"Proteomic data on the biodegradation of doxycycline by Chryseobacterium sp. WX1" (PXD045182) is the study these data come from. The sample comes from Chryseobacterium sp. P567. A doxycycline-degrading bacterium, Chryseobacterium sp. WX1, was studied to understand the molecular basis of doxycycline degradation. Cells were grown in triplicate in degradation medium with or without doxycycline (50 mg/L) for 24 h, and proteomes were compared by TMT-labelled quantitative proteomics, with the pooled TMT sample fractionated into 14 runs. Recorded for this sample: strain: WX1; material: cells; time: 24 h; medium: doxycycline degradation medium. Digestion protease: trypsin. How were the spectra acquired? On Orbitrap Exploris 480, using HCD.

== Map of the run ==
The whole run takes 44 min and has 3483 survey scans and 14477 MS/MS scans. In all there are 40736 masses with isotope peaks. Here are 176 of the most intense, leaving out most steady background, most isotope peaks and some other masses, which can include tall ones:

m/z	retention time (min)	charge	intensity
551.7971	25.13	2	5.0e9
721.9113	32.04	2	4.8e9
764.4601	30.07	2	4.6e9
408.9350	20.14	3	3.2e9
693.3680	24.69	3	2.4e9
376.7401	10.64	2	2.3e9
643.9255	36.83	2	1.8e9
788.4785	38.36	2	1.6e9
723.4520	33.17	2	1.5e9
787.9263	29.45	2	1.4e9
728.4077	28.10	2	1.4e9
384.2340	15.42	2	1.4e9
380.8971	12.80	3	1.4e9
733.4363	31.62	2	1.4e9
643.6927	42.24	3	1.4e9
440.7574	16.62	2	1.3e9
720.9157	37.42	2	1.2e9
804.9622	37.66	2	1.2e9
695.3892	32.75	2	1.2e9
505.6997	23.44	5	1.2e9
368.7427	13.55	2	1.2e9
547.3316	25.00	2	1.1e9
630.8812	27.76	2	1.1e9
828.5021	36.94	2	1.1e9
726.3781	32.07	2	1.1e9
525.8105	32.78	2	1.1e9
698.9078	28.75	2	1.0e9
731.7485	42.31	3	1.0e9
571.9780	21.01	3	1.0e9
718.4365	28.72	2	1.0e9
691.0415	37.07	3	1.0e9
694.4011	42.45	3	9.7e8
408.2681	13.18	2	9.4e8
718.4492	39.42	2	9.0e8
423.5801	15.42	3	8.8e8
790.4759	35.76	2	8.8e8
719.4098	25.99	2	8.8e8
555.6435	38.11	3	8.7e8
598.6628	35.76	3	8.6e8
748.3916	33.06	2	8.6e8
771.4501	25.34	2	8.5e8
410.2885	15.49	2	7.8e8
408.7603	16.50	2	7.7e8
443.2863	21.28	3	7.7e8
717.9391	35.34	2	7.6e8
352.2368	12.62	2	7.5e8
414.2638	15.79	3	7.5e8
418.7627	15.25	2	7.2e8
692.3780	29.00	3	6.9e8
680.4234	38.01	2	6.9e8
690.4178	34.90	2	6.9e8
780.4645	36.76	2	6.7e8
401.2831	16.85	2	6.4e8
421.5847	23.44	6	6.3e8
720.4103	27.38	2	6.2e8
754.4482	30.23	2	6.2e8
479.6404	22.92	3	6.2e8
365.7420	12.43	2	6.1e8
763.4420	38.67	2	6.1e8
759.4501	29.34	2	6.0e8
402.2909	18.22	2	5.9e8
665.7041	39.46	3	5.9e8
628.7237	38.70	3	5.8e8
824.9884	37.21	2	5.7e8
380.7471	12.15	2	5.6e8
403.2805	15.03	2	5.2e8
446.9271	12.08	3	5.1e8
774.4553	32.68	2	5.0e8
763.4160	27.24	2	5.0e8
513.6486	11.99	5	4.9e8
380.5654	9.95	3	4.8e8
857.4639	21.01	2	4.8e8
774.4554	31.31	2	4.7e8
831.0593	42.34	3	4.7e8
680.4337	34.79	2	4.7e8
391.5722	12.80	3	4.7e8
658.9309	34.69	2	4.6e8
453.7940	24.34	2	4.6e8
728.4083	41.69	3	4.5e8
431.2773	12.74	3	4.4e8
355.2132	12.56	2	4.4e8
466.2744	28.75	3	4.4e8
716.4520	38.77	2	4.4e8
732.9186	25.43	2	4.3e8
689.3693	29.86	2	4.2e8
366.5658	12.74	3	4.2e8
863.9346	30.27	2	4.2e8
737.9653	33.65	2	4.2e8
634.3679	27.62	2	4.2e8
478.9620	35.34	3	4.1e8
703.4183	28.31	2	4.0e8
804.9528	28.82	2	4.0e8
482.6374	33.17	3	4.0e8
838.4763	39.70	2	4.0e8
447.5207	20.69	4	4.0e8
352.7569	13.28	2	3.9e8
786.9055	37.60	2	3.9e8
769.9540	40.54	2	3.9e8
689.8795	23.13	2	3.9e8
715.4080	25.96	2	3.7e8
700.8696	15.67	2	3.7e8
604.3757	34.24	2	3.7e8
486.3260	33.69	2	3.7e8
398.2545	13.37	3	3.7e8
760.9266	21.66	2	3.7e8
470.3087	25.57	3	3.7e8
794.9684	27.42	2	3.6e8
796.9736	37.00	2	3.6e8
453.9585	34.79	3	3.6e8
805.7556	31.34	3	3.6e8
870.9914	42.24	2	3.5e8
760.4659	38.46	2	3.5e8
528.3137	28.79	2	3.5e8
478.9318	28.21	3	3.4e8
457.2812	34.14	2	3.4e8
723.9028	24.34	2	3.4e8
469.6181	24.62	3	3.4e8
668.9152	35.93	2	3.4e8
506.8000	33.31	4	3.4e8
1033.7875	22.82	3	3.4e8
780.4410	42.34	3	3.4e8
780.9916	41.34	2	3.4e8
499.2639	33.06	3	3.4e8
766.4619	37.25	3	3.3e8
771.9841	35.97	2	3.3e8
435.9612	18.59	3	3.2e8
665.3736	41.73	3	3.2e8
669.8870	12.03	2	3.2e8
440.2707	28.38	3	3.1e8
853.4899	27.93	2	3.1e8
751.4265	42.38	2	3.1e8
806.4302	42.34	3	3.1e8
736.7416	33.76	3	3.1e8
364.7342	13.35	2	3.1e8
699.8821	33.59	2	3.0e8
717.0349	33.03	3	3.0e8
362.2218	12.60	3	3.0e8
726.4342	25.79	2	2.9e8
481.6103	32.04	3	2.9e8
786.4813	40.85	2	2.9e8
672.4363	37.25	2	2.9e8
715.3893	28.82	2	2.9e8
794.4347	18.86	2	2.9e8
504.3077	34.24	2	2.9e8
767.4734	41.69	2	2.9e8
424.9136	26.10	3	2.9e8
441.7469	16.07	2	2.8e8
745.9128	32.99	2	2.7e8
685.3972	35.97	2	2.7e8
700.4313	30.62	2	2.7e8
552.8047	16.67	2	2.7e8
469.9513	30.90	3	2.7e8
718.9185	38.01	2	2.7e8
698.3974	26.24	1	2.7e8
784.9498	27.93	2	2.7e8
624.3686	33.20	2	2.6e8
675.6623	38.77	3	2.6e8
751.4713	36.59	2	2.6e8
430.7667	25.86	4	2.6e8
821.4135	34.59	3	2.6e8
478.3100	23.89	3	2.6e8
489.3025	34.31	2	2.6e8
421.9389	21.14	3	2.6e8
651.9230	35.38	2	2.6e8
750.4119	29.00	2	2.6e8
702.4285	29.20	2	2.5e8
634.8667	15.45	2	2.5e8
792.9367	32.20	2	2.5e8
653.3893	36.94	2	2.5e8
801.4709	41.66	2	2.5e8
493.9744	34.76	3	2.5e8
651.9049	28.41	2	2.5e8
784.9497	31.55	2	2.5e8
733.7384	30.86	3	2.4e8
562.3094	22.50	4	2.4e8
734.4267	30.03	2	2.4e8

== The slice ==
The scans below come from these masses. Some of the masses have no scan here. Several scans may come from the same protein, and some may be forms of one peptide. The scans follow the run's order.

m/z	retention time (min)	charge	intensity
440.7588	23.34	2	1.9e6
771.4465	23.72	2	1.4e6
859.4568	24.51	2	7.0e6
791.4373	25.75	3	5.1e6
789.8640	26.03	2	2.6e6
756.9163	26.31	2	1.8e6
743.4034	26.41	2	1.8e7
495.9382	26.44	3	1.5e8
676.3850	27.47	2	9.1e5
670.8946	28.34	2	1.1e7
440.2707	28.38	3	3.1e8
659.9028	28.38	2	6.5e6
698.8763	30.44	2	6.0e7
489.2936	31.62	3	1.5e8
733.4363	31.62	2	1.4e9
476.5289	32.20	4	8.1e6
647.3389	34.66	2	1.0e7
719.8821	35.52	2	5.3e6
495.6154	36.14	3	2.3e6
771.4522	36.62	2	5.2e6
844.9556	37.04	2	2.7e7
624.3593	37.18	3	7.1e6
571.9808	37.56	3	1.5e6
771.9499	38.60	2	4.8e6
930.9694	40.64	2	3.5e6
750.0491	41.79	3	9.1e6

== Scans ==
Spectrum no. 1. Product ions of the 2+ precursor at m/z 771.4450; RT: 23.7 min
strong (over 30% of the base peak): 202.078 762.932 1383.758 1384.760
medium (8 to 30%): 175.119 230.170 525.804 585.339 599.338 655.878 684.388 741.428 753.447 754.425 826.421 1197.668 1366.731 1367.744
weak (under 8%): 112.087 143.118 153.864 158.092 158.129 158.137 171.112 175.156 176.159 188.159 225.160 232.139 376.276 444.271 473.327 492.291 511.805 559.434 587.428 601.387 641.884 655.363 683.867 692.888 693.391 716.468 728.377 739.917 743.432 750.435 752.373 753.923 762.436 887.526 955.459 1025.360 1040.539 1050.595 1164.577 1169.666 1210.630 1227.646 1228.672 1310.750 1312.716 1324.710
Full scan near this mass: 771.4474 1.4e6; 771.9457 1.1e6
Fragment assignments: {"y1": 175.119, "y2": 232.139, "y4": 492.291, "y5": 655.363, "y7": 826.421, "y8": 955.459, "b1": 587.428, "b2": 716.468, "b4": 887.526, "b4^2": 444.271, "b5": 1050.595, "b5^2": 525.804, "b6": 1197.668, "b6^2": 599.338, "b7": 1310.750, "b7^2": 655.878, "b8^2": 684.388, "y1-17": 158.092, "y6-17": 752.373, "a1": 559.434, "a6": 1169.666, "p-18^2": 762.436, "p-17^2": 762.932, "R-17 immonium": 112.087, "tag ion": 230.170}
Candidate: [+229.1629]-K[+229.1629]EGNYFIGR
Match probability: 99%
Source protein: Ribosomal protein uS12 methylthiotransferase RimO (rimO, A0A411DJP6, Chryseobacterium indologenes)

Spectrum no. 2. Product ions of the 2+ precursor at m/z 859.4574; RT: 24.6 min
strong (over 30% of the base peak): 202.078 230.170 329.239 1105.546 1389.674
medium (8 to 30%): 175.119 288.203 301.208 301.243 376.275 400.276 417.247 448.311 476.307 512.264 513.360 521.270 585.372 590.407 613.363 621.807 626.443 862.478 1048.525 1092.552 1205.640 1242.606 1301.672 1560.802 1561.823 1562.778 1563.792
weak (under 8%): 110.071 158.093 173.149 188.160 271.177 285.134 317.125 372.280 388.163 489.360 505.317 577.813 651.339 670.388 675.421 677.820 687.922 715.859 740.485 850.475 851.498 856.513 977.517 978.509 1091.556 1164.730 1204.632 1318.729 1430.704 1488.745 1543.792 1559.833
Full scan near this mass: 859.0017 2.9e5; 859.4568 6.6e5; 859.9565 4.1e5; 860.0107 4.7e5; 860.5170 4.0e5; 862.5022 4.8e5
Fragment assignments: {"y1": 175.119, "y2": 288.203, "y3": 417.247, "y10": 1048.525, "y11": 1105.546, "y12": 1242.606, "y12^2": 621.807, "y13": 1389.674, "b1": 329.239, "b2": 476.307, "b3": 613.363, "b4": 670.388, "b11": 1301.672, "b11^2": 651.339, "b12": 1430.704, "b12^2": 715.859, "b13": 1543.792, "y1-17": 158.093, "y2-17": 271.177, "b9-18^2": 521.270, "b10-18^2": 577.813, "a1": 301.243, "a2": 448.311, "a3": 585.372, "internal FH": 285.134, "H immonium": 110.071, "tag ion": 230.170}
Candidate: [+229.1629]-VFHGGSGSTLEEIR
Match probability: 99%
Source protein: Fructose-bisphosphate aldolase (fbaA, A0A411DRX4, Chryseobacterium indologenes)

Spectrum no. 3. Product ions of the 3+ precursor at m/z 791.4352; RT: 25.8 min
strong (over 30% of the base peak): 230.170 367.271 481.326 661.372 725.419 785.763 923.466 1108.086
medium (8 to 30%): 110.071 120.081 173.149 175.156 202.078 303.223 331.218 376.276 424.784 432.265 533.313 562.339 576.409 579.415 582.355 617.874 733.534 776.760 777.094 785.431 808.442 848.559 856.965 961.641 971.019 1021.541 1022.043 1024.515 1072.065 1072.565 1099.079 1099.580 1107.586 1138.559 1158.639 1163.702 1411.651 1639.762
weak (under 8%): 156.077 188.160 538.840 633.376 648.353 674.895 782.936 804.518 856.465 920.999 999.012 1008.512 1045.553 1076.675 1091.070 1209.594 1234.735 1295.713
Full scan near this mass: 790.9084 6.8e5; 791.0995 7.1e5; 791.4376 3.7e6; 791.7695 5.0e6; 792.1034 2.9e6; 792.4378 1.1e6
Fragment assignments: {"y1": 376.276, "y2": 733.534, "y2^2": 367.271, "y3": 848.559, "y3^2": 424.784, "y5": 1076.675, "y5^2": 538.840, "y6": 1163.702, "y6^2": 582.355, "y7": 1234.735, "y7^2": 617.874, "y8^2": 674.895, "y9^2": 725.419, "y10^2": 782.936, "y11^2": 856.465, "y13^2": 971.019, "y14^2": 1021.541, "b1": 331.218, "b2": 432.265, "b3": 533.313, "b4": 661.372, "b5": 808.442, "b6": 923.466, "b7": 1024.515, "b8": 1138.559, "b9": 1209.594, "b13": 1639.762, "b14^2": 999.012, "a1": 303.223, "a4": 633.376, "p-18^3": 785.431, "p-17^3": 785.763, "F immonium": 120.081, "tag ion": 230.170, "y11^2 isotope": 856.965, "y14^2 isotope": 1022.043}
Candidate: [+229.1629]-TTTQFDTNASEVDK[+229.1629]K[+229.1629]
Match probability: 99%
Source protein: a variant or close relative of Alpha-amlyase (EU348_09385, A0A411DLZ1, Chryseobacterium indologenes)

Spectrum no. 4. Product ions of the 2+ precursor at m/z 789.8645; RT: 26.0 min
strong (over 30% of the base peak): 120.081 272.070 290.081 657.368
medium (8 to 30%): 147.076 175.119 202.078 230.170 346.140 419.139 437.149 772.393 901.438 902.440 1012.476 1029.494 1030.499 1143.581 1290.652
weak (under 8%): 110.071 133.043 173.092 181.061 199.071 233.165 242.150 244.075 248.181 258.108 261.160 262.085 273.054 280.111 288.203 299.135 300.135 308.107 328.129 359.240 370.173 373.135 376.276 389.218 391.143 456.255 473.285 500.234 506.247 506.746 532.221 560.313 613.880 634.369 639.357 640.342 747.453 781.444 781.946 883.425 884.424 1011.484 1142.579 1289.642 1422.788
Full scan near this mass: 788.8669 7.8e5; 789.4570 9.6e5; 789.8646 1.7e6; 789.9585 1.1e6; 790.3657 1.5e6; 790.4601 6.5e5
Fragment assignments: {"y1": 175.119, "y2": 288.203, "y3": 359.240, "y4": 473.285, "y5": 560.313, "y6": 657.368, "y7": 772.393, "y8": 901.438, "y9": 1029.494, "y10": 1142.579, "y11": 1289.642, "b2": 290.081, "b3": 437.149, "y4-17": 456.255, "y6-18": 639.357, "y6-17": 640.342, "y8-18": 883.425, "y9-18": 1011.484, "y9-17": 1012.476, "y9-18^2": 506.247, "b2-18": 272.070, "b3-18": 419.139, "b4-18": 532.221, "a2": 262.085, "internal FL-28": 233.165, "internal LQ": 242.150, "internal QE": 258.108, "internal FL": 261.160, "internal C[+57.0215]F-28": 280.111, "internal PSN": 299.135, "internal C[+57.0215]F": 308.107, "internal PSNA": 370.173, "internal QED": 373.135, "internal FLQ": 389.218, "F immonium": 120.081, "C(cam) immonium": 133.043, "y9-18^2 isotope": 506.746, "y8 isotope": 902.440}
Candidate: EC[+57.0215]FLQEDPSNAIR
Match probability: 99%
Source protein: 23S rRNA (Uracil(1939)-C(5))-methyltransferase RlmD (rlmD, A0A411DI34, Chryseobacterium indologenes)

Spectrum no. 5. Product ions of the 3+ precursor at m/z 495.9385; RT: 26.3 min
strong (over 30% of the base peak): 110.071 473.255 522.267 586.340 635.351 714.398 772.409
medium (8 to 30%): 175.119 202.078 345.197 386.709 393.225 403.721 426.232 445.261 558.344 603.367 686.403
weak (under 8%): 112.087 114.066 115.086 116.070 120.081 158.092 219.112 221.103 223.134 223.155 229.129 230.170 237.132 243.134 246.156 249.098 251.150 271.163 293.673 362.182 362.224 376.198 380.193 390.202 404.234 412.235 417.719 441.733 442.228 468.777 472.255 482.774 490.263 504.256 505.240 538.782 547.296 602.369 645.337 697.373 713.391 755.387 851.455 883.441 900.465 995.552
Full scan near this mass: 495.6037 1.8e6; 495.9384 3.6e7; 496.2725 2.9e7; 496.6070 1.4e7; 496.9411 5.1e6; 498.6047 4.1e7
Fragment assignments: {"y1": 175.119, "y2": 246.156, "y3": 393.225, "y4": 522.267, "y5": 635.351, "y6": 772.409, "y6^2": 386.709, "y7": 900.465, "b1": 345.197, "b2": 473.255, "b3": 586.340, "b4": 714.398, "b5": 851.455, "b5^2": 426.232, "b6^2": 482.774, "b7^2": 547.296, "y1-17": 158.092, "y2-17": 229.129, "y3-17": 376.198, "y4-18": 504.256, "y4-17": 505.240, "y6-17": 755.387, "y7-17": 883.441, "y7-18^2": 441.733, "y7-17^2": 442.228, "b4-17": 697.373, "b5-17^2": 417.719, "b7-17^2": 538.782, "a2": 445.261, "a3": 558.344, "a4": 686.403, "p-17^3": 490.263, "internal FA": 219.112, "internal HL-28": 223.155, "internal LE": 243.134, "internal HL": 251.150, "internal HLE-18": 362.182, "internal HLE": 380.193, "internal LEF": 390.202, "H immonium": 110.071, "R-17 immonium": 112.087, "F immonium": 120.081, "tag ion": 230.170}
Candidate: [+229.1629]-DQLQHLEFAR
Match probability: 99%
Source protein: Tryptophan--tRNA ligase (trpS, A0A411DNV6, Chryseobacterium indologenes)

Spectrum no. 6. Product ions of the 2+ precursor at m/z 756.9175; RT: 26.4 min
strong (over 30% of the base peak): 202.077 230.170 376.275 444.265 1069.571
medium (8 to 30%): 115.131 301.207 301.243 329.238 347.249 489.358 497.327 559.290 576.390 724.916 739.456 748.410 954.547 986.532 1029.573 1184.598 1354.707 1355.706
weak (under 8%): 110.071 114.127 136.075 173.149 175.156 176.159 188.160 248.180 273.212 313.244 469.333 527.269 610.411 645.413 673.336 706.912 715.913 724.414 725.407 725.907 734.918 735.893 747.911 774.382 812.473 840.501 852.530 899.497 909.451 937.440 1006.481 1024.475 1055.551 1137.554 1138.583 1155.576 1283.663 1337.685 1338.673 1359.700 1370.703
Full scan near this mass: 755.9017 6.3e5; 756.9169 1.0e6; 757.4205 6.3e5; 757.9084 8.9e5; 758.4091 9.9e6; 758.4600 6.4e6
Fragment assignments: {"y1": 376.275, "y2": 489.358, "y3": 576.390, "y4": 739.456, "y5": 840.501, "y6": 954.547, "y7": 1069.571, "y8": 1184.598, "b1": 329.238, "b2": 444.265, "b3": 559.290, "b4": 673.336, "b5": 774.382, "b6": 937.440, "b7": 1024.475, "b8": 1137.554, "a1": 301.243, "a6": 909.451, "p-18^2": 747.911, "p-17^2": 748.410, "Y immonium": 136.075, "tag ion": 230.170}
Candidate: [+229.1629]-VN[+0.9840]DNTYSLK[+229.1629]
Match probability: 99%
Source protein: Peptidase M61 (EU348_15740, A0A411DQB2, Chryseobacterium indologenes)

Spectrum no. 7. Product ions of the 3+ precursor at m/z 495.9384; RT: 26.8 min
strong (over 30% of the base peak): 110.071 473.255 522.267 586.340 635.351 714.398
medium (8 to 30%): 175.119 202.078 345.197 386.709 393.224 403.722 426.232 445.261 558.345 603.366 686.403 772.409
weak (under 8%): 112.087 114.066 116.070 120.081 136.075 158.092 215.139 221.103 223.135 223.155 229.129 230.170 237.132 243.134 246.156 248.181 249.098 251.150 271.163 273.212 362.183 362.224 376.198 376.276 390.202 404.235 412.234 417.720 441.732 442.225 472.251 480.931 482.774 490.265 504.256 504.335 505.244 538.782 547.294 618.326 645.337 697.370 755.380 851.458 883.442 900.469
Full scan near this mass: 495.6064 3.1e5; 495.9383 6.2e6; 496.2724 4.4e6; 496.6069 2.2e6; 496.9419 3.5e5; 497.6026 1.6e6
The same precursor as scan 5. Shared peaks include that scan's y1, y2, y3, y4, y5, y6, y6^2 and y7.
Fragment assignments: {"y1": 175.119, "y2": 246.156, "y3": 393.224, "y4": 522.267, "y5": 635.351, "y6": 772.409, "y6^2": 386.709, "y7": 900.469, "b1": 345.197, "b2": 473.255, "b3": 586.340, "b4": 714.398, "b5": 851.458, "b5^2": 426.232, "b6^2": 482.774, "b7^2": 547.294, "y1-17": 158.092, "y2-17": 229.129, "y3-17": 376.198, "y4-18": 504.256, "y4-17": 505.244, "y5-17": 618.326, "y6-17": 755.380, "y7-17": 883.442, "y7-18^2": 441.732, "y7-17^2": 442.225, "b4-17": 697.370, "b5-17^2": 417.720, "b7-17^2": 538.782, "a2": 445.261, "a3": 558.345, "a4": 686.403, "p-17^3": 490.265, "internal LE-28": 215.139, "internal HL-28": 223.155, "internal LE": 243.134, "internal HL": 251.150, "internal LEF": 390.202, "H immonium": 110.071, "R-17 immonium": 112.087, "F immonium": 120.081, "tag ion": 230.170}
Candidate: [+229.1629]-DQLQHLEFAR
Match probability: 99%
Source protein: Tryptophan--tRNA ligase (trpS, A0A411DNV6, Chryseobacterium indologenes)

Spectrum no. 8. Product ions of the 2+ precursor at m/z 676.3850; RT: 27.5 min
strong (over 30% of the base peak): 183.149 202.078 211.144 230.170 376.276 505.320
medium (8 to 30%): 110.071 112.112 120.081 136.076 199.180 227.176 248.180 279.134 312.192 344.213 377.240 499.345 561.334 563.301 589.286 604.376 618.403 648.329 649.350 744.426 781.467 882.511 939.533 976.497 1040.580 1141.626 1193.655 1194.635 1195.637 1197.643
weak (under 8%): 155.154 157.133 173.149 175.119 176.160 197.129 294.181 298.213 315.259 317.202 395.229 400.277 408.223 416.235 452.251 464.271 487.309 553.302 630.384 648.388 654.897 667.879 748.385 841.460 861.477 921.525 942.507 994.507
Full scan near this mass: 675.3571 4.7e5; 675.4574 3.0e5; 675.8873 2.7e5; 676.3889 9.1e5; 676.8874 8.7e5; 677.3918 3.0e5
Fragment assignments: {"y1": 376.276, "y3": 618.403, "b1": 344.213, "b6": 976.497, "F immonium": 120.081, "tag ion": 230.170}
Candidate: [+229.1629]-NFENEIK[+229.1629]
Match probability: 30%

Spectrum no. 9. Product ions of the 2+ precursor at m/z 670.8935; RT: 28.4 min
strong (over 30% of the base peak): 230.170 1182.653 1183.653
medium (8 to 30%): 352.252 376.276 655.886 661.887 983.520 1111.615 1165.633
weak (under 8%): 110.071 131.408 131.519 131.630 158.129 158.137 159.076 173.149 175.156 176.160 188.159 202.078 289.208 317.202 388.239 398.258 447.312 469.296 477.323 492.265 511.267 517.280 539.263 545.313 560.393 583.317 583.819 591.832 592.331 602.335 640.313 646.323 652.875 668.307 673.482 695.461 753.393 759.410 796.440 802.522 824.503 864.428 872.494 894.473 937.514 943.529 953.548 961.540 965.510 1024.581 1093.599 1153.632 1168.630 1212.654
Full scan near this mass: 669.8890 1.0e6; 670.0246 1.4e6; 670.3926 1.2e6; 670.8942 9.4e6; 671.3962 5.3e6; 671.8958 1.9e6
Fragment assignments: {"y1": 376.276, "y2": 447.312, "y3": 560.393, "y4": 673.482, "y5": 802.522, "y6": 953.548, "y7": 1024.581, "b1": 317.202, "b2": 388.239, "b3": 539.263, "b4": 668.307, "b6": 894.473, "b7": 965.510, "a1": 289.208, "a3": 511.267, "a4": 640.313, "a7": 937.514, "p-18^2": 661.887, "tag ion": 230.170}
Candidate: [+229.1629]-SAEELIAK[+229.1629] and a sodium ion in place of a proton (+21.982 Da), position not fixed by the fragments
Match probability: 75%
Source protein: Large ribosomal subunit protein uL15 (rplO, A0A1N7MVT5, Chryseobacterium gambrini), if the peptide is right

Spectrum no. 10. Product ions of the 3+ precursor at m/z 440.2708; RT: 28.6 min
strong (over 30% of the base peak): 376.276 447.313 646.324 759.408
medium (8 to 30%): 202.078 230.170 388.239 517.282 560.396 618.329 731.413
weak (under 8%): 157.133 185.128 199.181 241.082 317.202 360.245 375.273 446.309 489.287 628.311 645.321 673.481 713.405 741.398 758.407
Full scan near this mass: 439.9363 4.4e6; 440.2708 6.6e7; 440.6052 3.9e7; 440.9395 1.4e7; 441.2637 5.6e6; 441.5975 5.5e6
Fragment assignments: {"y1": 376.276, "y2": 447.313, "y3": 560.396, "y4": 673.481, "b1": 317.202, "b2": 388.239, "b3": 517.282, "b4": 646.324, "b5": 759.408, "b4-18": 628.311, "b5-18": 741.398, "a2": 360.245, "a3": 489.287, "a4": 618.329, "a5": 731.413, "internal IA-28": 157.133, "internal IA": 185.128, "tag ion": 230.170}
Candidate: [+229.1629]-SAEELIAK[+229.1629]
Match probability: 99%
Source protein: Large ribosomal subunit protein uL15 (rplO, A0A1N7MVT5, Chryseobacterium gambrini)

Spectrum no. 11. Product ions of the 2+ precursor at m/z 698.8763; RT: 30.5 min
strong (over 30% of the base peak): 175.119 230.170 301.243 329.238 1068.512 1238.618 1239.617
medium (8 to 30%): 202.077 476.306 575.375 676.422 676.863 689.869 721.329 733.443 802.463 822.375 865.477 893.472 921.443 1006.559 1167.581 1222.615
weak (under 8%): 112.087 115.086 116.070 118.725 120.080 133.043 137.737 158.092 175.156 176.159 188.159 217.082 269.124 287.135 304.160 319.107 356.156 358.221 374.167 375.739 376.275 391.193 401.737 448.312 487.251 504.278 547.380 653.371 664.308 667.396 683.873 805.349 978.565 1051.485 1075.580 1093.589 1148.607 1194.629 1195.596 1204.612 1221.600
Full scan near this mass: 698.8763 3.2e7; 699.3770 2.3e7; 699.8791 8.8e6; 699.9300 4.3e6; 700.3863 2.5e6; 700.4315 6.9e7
Fragment assignments: {"y1": 175.119, "y2": 304.160, "y3": 391.193, "y4": 504.278, "y5": 664.308, "y6": 721.329, "y7": 822.375, "y8": 921.443, "y9": 1068.512, "b1": 329.238, "b2": 476.306, "b3": 575.375, "b4": 676.422, "b5": 733.443, "b6": 893.472, "b7": 1006.559, "b8": 1093.589, "y1-17": 158.092, "y2-17": 287.135, "y3-17": 374.167, "y4-17": 487.251, "y7-17": 805.349, "y9-17": 1051.485, "b8-18": 1075.580, "b9-18": 1204.612, "a1": 301.243, "a2": 448.312, "a3": 547.380, "a6": 865.477, "a7": 978.565, "p-18^2": 689.869, "internal SE": 217.082, "internal TGC[+57.0215]": 319.107, "R-17 immonium": 112.087, "F immonium": 120.080, "C(cam) immonium": 133.043, "tag ion": 230.170}
Candidate: [+229.1629]-VFVTGC[+57.0215]LSER
Match probability: 99%
Source protein: Ribosomal protein uS12 methylthiotransferase RimO (rimO, A0A411DJP6, Chryseobacterium indologenes)

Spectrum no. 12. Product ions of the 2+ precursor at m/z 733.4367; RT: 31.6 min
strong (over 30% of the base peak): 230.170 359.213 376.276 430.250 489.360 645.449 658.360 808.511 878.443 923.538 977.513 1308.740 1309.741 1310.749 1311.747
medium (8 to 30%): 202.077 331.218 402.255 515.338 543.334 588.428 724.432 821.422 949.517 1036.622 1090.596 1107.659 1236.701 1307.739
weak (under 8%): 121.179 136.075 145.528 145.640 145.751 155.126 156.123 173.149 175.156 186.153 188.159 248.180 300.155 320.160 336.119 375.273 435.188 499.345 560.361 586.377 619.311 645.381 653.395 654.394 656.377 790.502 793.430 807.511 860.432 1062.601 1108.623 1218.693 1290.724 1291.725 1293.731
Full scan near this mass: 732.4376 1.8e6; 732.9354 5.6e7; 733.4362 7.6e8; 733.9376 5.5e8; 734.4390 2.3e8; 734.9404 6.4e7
Fragment assignments: {"y1": 376.276, "y2": 489.360, "y3": 588.428, "y4": 645.449, "y5": 808.511, "y6": 923.538, "y7": 1036.622, "y8": 1107.659, "b1": 359.213, "b2": 430.250, "b3": 543.334, "b4": 658.360, "b5": 821.422, "b6": 878.443, "b7": 977.513, "b8": 1090.596, "b6-18": 860.432, "a1": 331.218, "a2": 402.255, "a3": 515.338, "a5": 793.430, "a7": 949.517, "a8": 1062.601, "p-18^2": 724.432, "internal AID": 300.155, "internal YGV": 320.160, "internal DYG": 336.119, "internal DYGV": 435.188, "Y immonium": 136.075, "tag ion": 230.170}
Candidate: [+229.1629]-EAIDYGVIK[+229.1629]
Match probability: 99%
Source protein: Fructose-bisphosphate aldolase (fbaA, A0A411DRX4, Chryseobacterium indologenes)

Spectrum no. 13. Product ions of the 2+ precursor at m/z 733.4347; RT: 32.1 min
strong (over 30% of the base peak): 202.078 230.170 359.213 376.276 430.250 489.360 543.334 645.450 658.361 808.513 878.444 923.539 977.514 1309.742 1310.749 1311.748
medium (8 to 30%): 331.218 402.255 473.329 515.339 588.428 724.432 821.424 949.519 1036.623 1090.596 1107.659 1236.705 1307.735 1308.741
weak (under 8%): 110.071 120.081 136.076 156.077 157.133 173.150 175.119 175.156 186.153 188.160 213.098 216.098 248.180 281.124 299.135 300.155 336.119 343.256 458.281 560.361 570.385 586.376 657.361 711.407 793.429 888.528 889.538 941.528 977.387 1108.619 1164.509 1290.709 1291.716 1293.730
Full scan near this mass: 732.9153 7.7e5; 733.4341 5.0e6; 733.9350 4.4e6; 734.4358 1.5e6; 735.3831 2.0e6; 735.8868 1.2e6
The same precursor as scan 12. Shared peaks include that scan's y1, y2, y3, y4, y5, y6, y7 and y8.
Fragment assignments: {"y1": 376.276, "y2": 489.360, "y3": 588.428, "y4": 645.450, "y5": 808.513, "y6": 923.539, "y7": 1036.623, "y8": 1107.659, "b1": 359.213, "b2": 430.250, "b3": 543.334, "b4": 658.361, "b5": 821.424, "b6": 878.444, "b7": 977.514, "b8": 1090.596, "a1": 331.218, "a2": 402.255, "a3": 515.339, "a5": 793.429, "a7": 949.519, "p-18^2": 724.432, "internal AID": 300.155, "internal DYG": 336.119, "Y immonium": 136.076, "tag ion": 230.170}
Candidate: [+229.1629]-EAIDYGVIK[+229.1629]
Match probability: 99%
Source protein: Fructose-bisphosphate aldolase (fbaA, A0A411DRX4, Chryseobacterium indologenes)

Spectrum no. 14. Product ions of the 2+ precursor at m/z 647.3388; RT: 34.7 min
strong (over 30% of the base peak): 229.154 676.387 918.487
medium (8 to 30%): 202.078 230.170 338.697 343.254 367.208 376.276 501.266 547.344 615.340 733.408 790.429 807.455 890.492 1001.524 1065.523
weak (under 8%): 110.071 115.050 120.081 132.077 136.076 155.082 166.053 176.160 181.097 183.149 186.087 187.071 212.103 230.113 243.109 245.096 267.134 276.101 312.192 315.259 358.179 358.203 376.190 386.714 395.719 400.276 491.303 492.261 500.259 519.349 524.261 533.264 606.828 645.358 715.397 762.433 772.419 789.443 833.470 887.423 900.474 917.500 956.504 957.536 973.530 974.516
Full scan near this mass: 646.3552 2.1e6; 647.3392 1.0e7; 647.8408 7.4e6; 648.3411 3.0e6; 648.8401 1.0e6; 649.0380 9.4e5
Fragment assignments: {"y2": 229.154, "y3": 376.190, "b1": 343.254, "b2": 400.276, "b3": 547.344, "b4": 676.387, "b5": 733.408, "b6": 790.429, "b7": 918.487, "b8": 1065.523, "y3-64": 312.192, "y3-18": 358.179, "y9-64": 887.423, "b5-18": 715.397, "b6-18": 772.419, "b7-18": 900.474, "b8-64": 1001.524, "a1": 315.259, "a3": 519.349, "a6": 762.433, "a7": 890.492, "p-64^2": 615.340, "internal GG": 115.050, "internal GQ": 186.087, "internal EG": 187.071, "internal GGQ": 243.109, "internal M[+15.9949]P": 245.096, "internal QM[+15.9949]": 276.101, "F immonium": 120.081, "tag ion": 230.170}
Candidate: [+229.1629]-IGFEGGQM[+15.9949]PL
Match probability: 99%
Source protein: Large ribosomal subunit protein uL15 (rplO, A0A1N7MVT5, Chryseobacterium gambrini)

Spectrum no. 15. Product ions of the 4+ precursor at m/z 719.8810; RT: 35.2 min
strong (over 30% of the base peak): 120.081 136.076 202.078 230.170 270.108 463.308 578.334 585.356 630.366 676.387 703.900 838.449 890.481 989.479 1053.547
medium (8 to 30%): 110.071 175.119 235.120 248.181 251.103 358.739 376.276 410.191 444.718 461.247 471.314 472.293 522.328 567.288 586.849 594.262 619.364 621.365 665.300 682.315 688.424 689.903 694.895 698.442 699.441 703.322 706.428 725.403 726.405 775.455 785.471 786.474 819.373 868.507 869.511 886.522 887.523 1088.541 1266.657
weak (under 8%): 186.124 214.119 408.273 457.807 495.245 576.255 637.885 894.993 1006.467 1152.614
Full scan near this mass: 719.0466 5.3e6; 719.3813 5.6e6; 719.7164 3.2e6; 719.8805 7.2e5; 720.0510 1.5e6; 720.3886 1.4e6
Fragment assignments: {"y1": 175.119, "y5": 567.288, "y6": 682.315, "y7": 819.373, "y7^2": 410.191, "y9": 989.479, "y9^2": 495.245, "y10": 1088.541, "b2^2": 358.739, "b3^2": 408.273, "b4^2": 457.807, "b5^2": 522.328, "b6^2": 586.849, "b7^2": 630.366, "b8^2": 703.900, "b11^2": 838.449, "b12^2": 894.993, "b2-17": 699.441, "b6-17^2": 578.334, "b7-18^2": 621.365, "b8-18^2": 694.895, "internal PGD": 270.108, "H immonium": 110.071, "F immonium": 120.081, "tag ion": 230.170}
Candidate: [+229.1629]-K[+229.1629]EVVEESFPGDIVGLHDTGSFR
Match probability: 90%
Source protein: Peptide chain release factor 3 (prfC, A0A411DLG4, Chryseobacterium indologenes)

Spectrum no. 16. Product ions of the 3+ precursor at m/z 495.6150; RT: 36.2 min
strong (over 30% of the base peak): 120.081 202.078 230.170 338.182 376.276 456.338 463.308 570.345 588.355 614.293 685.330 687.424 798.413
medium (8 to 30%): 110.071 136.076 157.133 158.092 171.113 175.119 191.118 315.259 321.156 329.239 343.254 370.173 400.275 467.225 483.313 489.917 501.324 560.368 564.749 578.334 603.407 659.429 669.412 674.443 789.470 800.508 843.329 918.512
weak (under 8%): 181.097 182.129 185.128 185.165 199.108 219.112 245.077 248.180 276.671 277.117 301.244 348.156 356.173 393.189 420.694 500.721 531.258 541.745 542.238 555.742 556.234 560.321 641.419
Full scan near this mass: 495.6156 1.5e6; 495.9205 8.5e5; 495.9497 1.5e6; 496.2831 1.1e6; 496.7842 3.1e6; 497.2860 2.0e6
Fragment assignments: {"y1": 175.119, "y2": 338.182, "y3": 467.225, "y4": 614.293, "y5": 685.330, "y6": 798.413, "b1": 329.239, "b2": 400.275, "b3": 501.324, "b4": 588.355, "b5": 687.424, "b6": 800.508, "y1-17": 158.092, "y2-17": 321.156, "b3-18": 483.313, "b4-18": 570.345, "b5-18": 669.412, "a1": 301.244, "a5": 659.429, "internal LA-28": 157.133, "internal LA": 185.128, "internal AF-28": 191.118, "internal AF": 219.112, "internal FE": 277.117, "internal AFE": 348.156, "F immonium": 120.081, "Y immonium": 136.076, "tag ion": 230.170}
Candidate: [+229.1629]-VATSVLAFEYR
Match probability: 99%
Source protein: Peptide chain release factor 3 (prfC, A0A411DLG4, Chryseobacterium indologenes)

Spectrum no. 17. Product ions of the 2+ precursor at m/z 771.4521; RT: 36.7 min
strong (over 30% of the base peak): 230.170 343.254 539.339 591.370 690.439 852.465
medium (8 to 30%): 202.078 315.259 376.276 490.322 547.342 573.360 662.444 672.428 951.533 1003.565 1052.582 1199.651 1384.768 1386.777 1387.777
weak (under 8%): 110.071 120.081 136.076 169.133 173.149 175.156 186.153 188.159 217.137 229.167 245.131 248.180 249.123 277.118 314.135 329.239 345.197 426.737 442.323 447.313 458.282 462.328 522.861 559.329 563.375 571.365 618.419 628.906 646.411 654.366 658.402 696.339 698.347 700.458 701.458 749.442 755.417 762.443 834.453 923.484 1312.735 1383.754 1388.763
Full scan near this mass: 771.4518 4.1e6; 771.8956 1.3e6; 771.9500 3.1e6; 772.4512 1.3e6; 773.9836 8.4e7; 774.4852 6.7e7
Fragment assignments: {"y1": 376.276, "y2": 539.339, "y3": 654.366, "y4": 755.417, "y5": 852.465, "y5^2": 426.737, "y6": 951.533, "y7": 1052.582, "y8": 1199.651, "b1": 343.254, "b2": 490.322, "b3": 591.370, "b4": 690.439, "b7": 1003.565, "y5-18": 834.453, "b3-18": 573.360, "b4-18": 672.428, "a1": 315.259, "a2": 462.328, "a3": 563.375, "a4": 662.444, "p-18^2": 762.443, "internal FT": 249.123, "internal PTD": 314.135, "F immonium": 120.081, "Y immonium": 136.076, "tag ion": 230.170}
Candidate: [+229.1629]-IFTVPTDYK[+229.1629]
Match probability: 99%
Source protein: Protease complex subunit PrcB family protein (EU348_16795, A0A411DQT3, Chryseobacterium indologenes)

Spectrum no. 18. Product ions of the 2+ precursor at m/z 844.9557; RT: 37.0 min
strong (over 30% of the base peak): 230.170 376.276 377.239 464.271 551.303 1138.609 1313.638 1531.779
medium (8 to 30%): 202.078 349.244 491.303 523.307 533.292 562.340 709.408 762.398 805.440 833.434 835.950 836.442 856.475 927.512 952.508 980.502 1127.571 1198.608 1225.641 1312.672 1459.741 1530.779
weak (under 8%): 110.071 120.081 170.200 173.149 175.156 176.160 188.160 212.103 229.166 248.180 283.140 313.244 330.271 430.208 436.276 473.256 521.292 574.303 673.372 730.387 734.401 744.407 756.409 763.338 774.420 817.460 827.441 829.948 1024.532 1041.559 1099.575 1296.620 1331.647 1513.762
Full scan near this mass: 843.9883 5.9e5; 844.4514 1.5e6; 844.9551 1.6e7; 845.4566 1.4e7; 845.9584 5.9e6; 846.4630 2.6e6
Fragment assignments: {"y1": 376.276, "y2": 491.303, "y3": 562.340, "y4": 709.408, "y5": 856.475, "y6": 927.512, "y7": 1041.559, "y8": 1138.609, "y9": 1225.641, "y10": 1312.672, "b1": 377.239, "b2": 464.271, "b3": 551.303, "b5": 762.398, "b6": 833.434, "b7": 980.502, "b8": 1127.571, "b9": 1198.608, "b10": 1313.638, "y7-17": 1024.532, "b3-18": 533.292, "b10-17": 1296.620, "a1": 349.244, "a2": 436.276, "a3": 523.307, "a5": 734.401, "a6": 805.440, "a7": 952.508, "a8": 1099.575, "p-18^2": 835.950, "p-17^2": 836.442, "internal PN": 212.103, "internal PNA": 283.140, "internal PNAF": 430.208, "F immonium": 120.081, "tag ion": 230.170}
Candidate: [+229.1629]-FSSPNAFFADK[+229.1629]
Match probability: 99%
Source protein: Peptide chain release factor 3 (prfC, A0A411DLG4, Chryseobacterium indologenes)

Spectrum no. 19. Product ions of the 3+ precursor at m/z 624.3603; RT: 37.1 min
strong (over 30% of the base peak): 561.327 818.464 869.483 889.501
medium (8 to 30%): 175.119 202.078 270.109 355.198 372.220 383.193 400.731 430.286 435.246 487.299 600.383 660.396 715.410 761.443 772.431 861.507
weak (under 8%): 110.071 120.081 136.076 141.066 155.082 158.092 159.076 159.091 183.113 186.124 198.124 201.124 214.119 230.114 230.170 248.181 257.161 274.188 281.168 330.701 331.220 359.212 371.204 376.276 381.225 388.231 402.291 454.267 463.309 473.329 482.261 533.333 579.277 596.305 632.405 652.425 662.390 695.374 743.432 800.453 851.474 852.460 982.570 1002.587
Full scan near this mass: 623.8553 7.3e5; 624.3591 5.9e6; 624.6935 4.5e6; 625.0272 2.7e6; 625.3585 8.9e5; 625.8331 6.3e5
Fragment assignments: {"y1": 175.119, "y2": 274.188, "y3": 388.231, "y4": 487.299, "y5": 600.383, "y6": 715.410, "y7": 772.431, "y8": 869.483, "y8^2": 435.246, "y9": 982.570, "b1": 331.220, "b2": 430.286, "b3": 561.327, "b4": 660.396, "b5": 761.443, "b6": 818.464, "b7": 889.501, "b8": 1002.587, "y1-17": 158.092, "y2-17": 257.161, "y3-17": 371.204, "y8-18": 851.474, "y8-17": 852.460, "b5-18": 743.432, "b6-18": 800.453, "a2": 402.291, "a3": 533.333, "a7": 861.507, "internal TG-18": 141.066, "internal PG": 155.082, "internal TG": 159.076, "internal VT-18": 183.113, "internal VN-28": 186.124, "internal VT": 201.124, "internal VN": 214.119, "internal TGA": 230.114, "internal PGD": 270.109, "internal IPGD": 383.193, "internal PGDIV": 482.261, "internal PGDIVN": 596.305, "tag ion": 230.170}
Candidate: [+229.1629]-TVMVTGAIPGDIVNVR
Match probability: 99%
Source protein: 23S rRNA (Uracil(1939)-C(5))-methyltransferase RlmD (rlmD, A0A411DI34, Chryseobacterium indologenes)

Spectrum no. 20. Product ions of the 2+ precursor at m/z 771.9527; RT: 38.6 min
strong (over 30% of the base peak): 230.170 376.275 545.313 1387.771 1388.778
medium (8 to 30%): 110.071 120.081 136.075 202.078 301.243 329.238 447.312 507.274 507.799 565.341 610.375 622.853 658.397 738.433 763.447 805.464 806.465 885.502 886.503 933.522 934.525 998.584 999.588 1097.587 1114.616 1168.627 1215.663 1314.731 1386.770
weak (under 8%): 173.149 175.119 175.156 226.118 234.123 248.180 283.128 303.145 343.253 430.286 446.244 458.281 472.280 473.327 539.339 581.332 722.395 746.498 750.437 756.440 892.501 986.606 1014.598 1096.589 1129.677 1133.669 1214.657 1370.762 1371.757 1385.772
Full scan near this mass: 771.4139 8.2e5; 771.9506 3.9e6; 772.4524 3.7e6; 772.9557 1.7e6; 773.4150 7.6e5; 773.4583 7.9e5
Fragment assignments: {"y1": 376.275, "y2": 447.312, "y3": 610.375, "y4": 738.433, "y5": 885.502, "y6": 998.584, "y8": 1214.657, "b1": 329.238, "b2": 430.286, "b3": 545.313, "b4": 658.397, "b5": 805.464, "b6": 933.522, "b7": 1096.589, "a1": 301.243, "F immonium": 120.081, "Y immonium": 136.075, "tag ion": 230.170}
Candidate: [+229.1629]-VTDIFQYAK[+229.1629]
Match probability: 99%
Source protein: Fructose-bisphosphate aldolase (fbaA, A0A411DRX4, Chryseobacterium indologenes)

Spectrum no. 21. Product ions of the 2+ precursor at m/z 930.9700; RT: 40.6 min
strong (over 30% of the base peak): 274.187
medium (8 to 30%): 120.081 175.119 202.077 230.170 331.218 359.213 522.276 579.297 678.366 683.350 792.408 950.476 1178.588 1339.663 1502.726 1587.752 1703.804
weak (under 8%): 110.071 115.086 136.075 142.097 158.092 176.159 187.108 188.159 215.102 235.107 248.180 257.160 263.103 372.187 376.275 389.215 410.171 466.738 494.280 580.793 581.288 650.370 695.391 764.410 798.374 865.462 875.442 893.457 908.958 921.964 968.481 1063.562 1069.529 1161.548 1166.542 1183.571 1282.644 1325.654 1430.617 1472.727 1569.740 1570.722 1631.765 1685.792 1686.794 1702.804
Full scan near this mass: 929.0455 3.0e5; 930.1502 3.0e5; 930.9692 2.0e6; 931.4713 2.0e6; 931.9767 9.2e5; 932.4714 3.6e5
Fragment assignments: {"y1": 175.119, "y2": 274.187, "y3": 389.215, "y5": 683.350, "y6": 798.374, "y8": 968.481, "y9": 1069.529, "y10": 1183.571, "y11": 1282.644, "y12": 1339.663, "y13": 1502.726, "b1": 359.213, "b2": 522.276, "b3": 579.297, "b4": 678.366, "b5": 792.408, "b6": 893.457, "b7": 950.476, "b8": 1063.562, "b9": 1178.588, "b10": 1325.654, "b11": 1472.727, "b12": 1587.752, "y1-17": 158.092, "y2-17": 257.160, "y3-17": 372.187, "y10-17": 1166.542, "b6-18": 875.442, "b12-18": 1569.740, "b12-17": 1570.722, "a1": 331.218, "a2": 494.280, "a4": 650.370, "a5": 764.410, "a6": 865.462, "p-18^2": 921.964, "internal DV-28": 187.108, "internal DV": 215.102, "internal DF-28": 235.107, "internal DF": 263.103, "internal DFF": 410.171, "F immonium": 120.081, "Y immonium": 136.075, "tag ion": 230.170}
Candidate: [+229.1629]-EYGVNTGLDFFDVR
Match probability: 99%
Source protein: 23S rRNA (Uracil(1939)-C(5))-methyltransferase RlmD (rlmD, A0A411DI34, Chryseobacterium indologenes)

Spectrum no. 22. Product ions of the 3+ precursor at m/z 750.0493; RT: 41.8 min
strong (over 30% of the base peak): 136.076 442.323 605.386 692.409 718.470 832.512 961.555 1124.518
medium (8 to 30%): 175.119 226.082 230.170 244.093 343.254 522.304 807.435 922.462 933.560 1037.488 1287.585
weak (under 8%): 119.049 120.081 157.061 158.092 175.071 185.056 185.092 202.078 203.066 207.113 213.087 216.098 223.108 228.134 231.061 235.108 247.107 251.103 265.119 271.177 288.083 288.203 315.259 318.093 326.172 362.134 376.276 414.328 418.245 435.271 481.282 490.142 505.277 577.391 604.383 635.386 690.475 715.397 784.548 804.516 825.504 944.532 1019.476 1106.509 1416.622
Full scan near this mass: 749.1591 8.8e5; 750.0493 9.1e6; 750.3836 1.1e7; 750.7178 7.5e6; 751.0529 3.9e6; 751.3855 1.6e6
Fragment assignments: {"y1": 175.119, "y2": 288.203, "y3": 435.271, "y4": 522.304, "y5": 635.386, "y6": 692.409, "y7": 807.435, "y8": 922.462, "y9": 1037.488, "y10": 1124.518, "y11": 1287.585, "y12": 1416.622, "b1": 343.254, "b2": 442.323, "b3": 605.386, "b4": 718.470, "b5": 832.512, "b6": 961.555, "y1-17": 158.092, "y2-17": 271.177, "y3-17": 418.245, "y4-17": 505.277, "y9-18": 1019.476, "y10-18": 1106.509, "b6-17": 944.532, "a1": 315.259, "a2": 414.328, "a3": 577.391, "a4": 690.475, "a5": 804.516, "a6": 933.560, "internal SD-28": 175.071, "internal SD-18": 185.056, "internal SD": 203.066, "internal SF-28": 207.113, "internal NE-28": 216.098, "internal YS-28": 223.108, "internal NE-18": 226.082, "internal IN": 228.134, "internal DD": 231.061, "internal SF": 235.108, "internal NE": 244.093, "internal YS": 251.103, "internal DDG": 288.083, "internal SDD": 318.093, "F immonium": 120.081, "Y immonium": 136.076, "tag ion": 230.170}
Candidate: [+229.1629]-LVYINEYSDDDGISFLR
Match probability: 99%
Source protein: dCMP deaminase family protein (EG352_13550, A0A1Z3W5J1, Chryseobacterium indologenes)

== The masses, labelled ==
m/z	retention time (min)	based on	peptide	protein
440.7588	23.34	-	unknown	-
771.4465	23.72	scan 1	[+229.1629]-K[+229.1629]EGNYFIGR	rimO
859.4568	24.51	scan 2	[+229.1629]-VFHGGSGSTLEEIR	fbaA
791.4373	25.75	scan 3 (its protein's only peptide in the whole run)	[+229.1629]-TTTQFDTNASEVDK[+229.1629]K[+229.1629]	a variant or close relative of Alpha-amlyase (A0A411DLZ1) (rests on one peptide)
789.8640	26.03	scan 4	EC[+57.0215]FLQEDPSNAIR	rlmD
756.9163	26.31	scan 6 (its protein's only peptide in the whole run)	[+229.1629]-VN[+0.9840]DNTYSLK[+229.1629]	Peptidase M61 (A0A411DQB2) (rests on one peptide)
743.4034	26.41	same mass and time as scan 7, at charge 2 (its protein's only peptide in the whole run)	[+229.1629]-DQLQHLEFAR	trpS (rests on one peptide)
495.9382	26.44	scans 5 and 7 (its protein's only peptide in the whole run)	[+229.1629]-DQLQHLEFAR	trpS (rests on one peptide)
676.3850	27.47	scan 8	[+229.1629]-NFENEIK[+229.1629] (only a guess)	-
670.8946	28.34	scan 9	[+229.1629]-SAEELIAK[+229.1629] with a sodium ion in place of a proton (+21.982 Da); the site is not settled (uncertain)	rplO, if the peptide is right
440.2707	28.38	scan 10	[+229.1629]-SAEELIAK[+229.1629]	rplO
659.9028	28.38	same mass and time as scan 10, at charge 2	[+229.1629]-SAEELIAK[+229.1629]	rplO
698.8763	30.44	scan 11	[+229.1629]-VFVTGC[+57.0215]LSER	rimO
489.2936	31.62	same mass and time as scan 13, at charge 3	[+229.1629]-EAIDYGVIK[+229.1629]	fbaA
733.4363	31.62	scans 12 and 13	[+229.1629]-EAIDYGVIK[+229.1629]	fbaA
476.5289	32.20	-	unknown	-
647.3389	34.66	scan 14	[+229.1629]-IGFEGGQM[+15.9949]PL	rplO
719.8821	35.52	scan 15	[+229.1629]-K[+229.1629]EVVEESFPGDIVGLHDTGSFR	prfC
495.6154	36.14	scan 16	[+229.1629]-VATSVLAFEYR	prfC
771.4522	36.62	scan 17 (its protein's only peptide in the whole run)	[+229.1629]-IFTVPTDYK[+229.1629]	Protease complex subunit PrcB family protein (A0A411DQT3) (rests on one peptide)
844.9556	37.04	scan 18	[+229.1629]-FSSPNAFFADK[+229.1629]	prfC
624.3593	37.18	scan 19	[+229.1629]-TVMVTGAIPGDIVNVR	rlmD
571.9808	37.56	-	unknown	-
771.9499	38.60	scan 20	[+229.1629]-VTDIFQYAK[+229.1629]	fbaA
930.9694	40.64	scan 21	[+229.1629]-EYGVNTGLDFFDVR	rlmD
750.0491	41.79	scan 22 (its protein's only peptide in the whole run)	[+229.1629]-LVYINEYSDDDGISFLR	dCMP deaminase family protein (A0A1Z3W5J1) (rests on one peptide)

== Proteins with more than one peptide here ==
- Scans 1 and 11: 2 peptides of Ribosomal protein uS12 methylthiotransferase RimO (rimO, A0A411DJP6, Chryseobacterium indologenes). These scans cover residues 82-91 and 381-389 of its 433 residues.
- Scans 2, 12, 13 and 20: 3 peptides of Fructose-bisphosphate aldolase (fbaA, A0A411DRX4, Chryseobacterium indologenes). These scans cover residues 15-23 and 259-281 of its 356 residues.
- Scans 4, 19 and 21: 3 peptides of 23S rRNA (Uracil(1939)-C(5))-methyltransferase RlmD (rlmD, A0A411DI34, Chryseobacterium indologenes). These scans cover residues 34-49, 178-190 and 195-208 of its 470 residues.
- Scans 10 and 14: 2 peptides of Large ribosomal subunit protein uL15 (rplO, A0A1N7MVT5, Chryseobacterium gambrini). These scans cover residues 48-57 and 134-141 of its 149 residues. Scan 9 may belong here too.
- Scans 15, 16 and 18: 3 peptides of Peptide chain release factor 3 (prfC, A0A411DLG4, Chryseobacterium indologenes). These scans cover residues 68-78 and 340-372 of its 531 residues.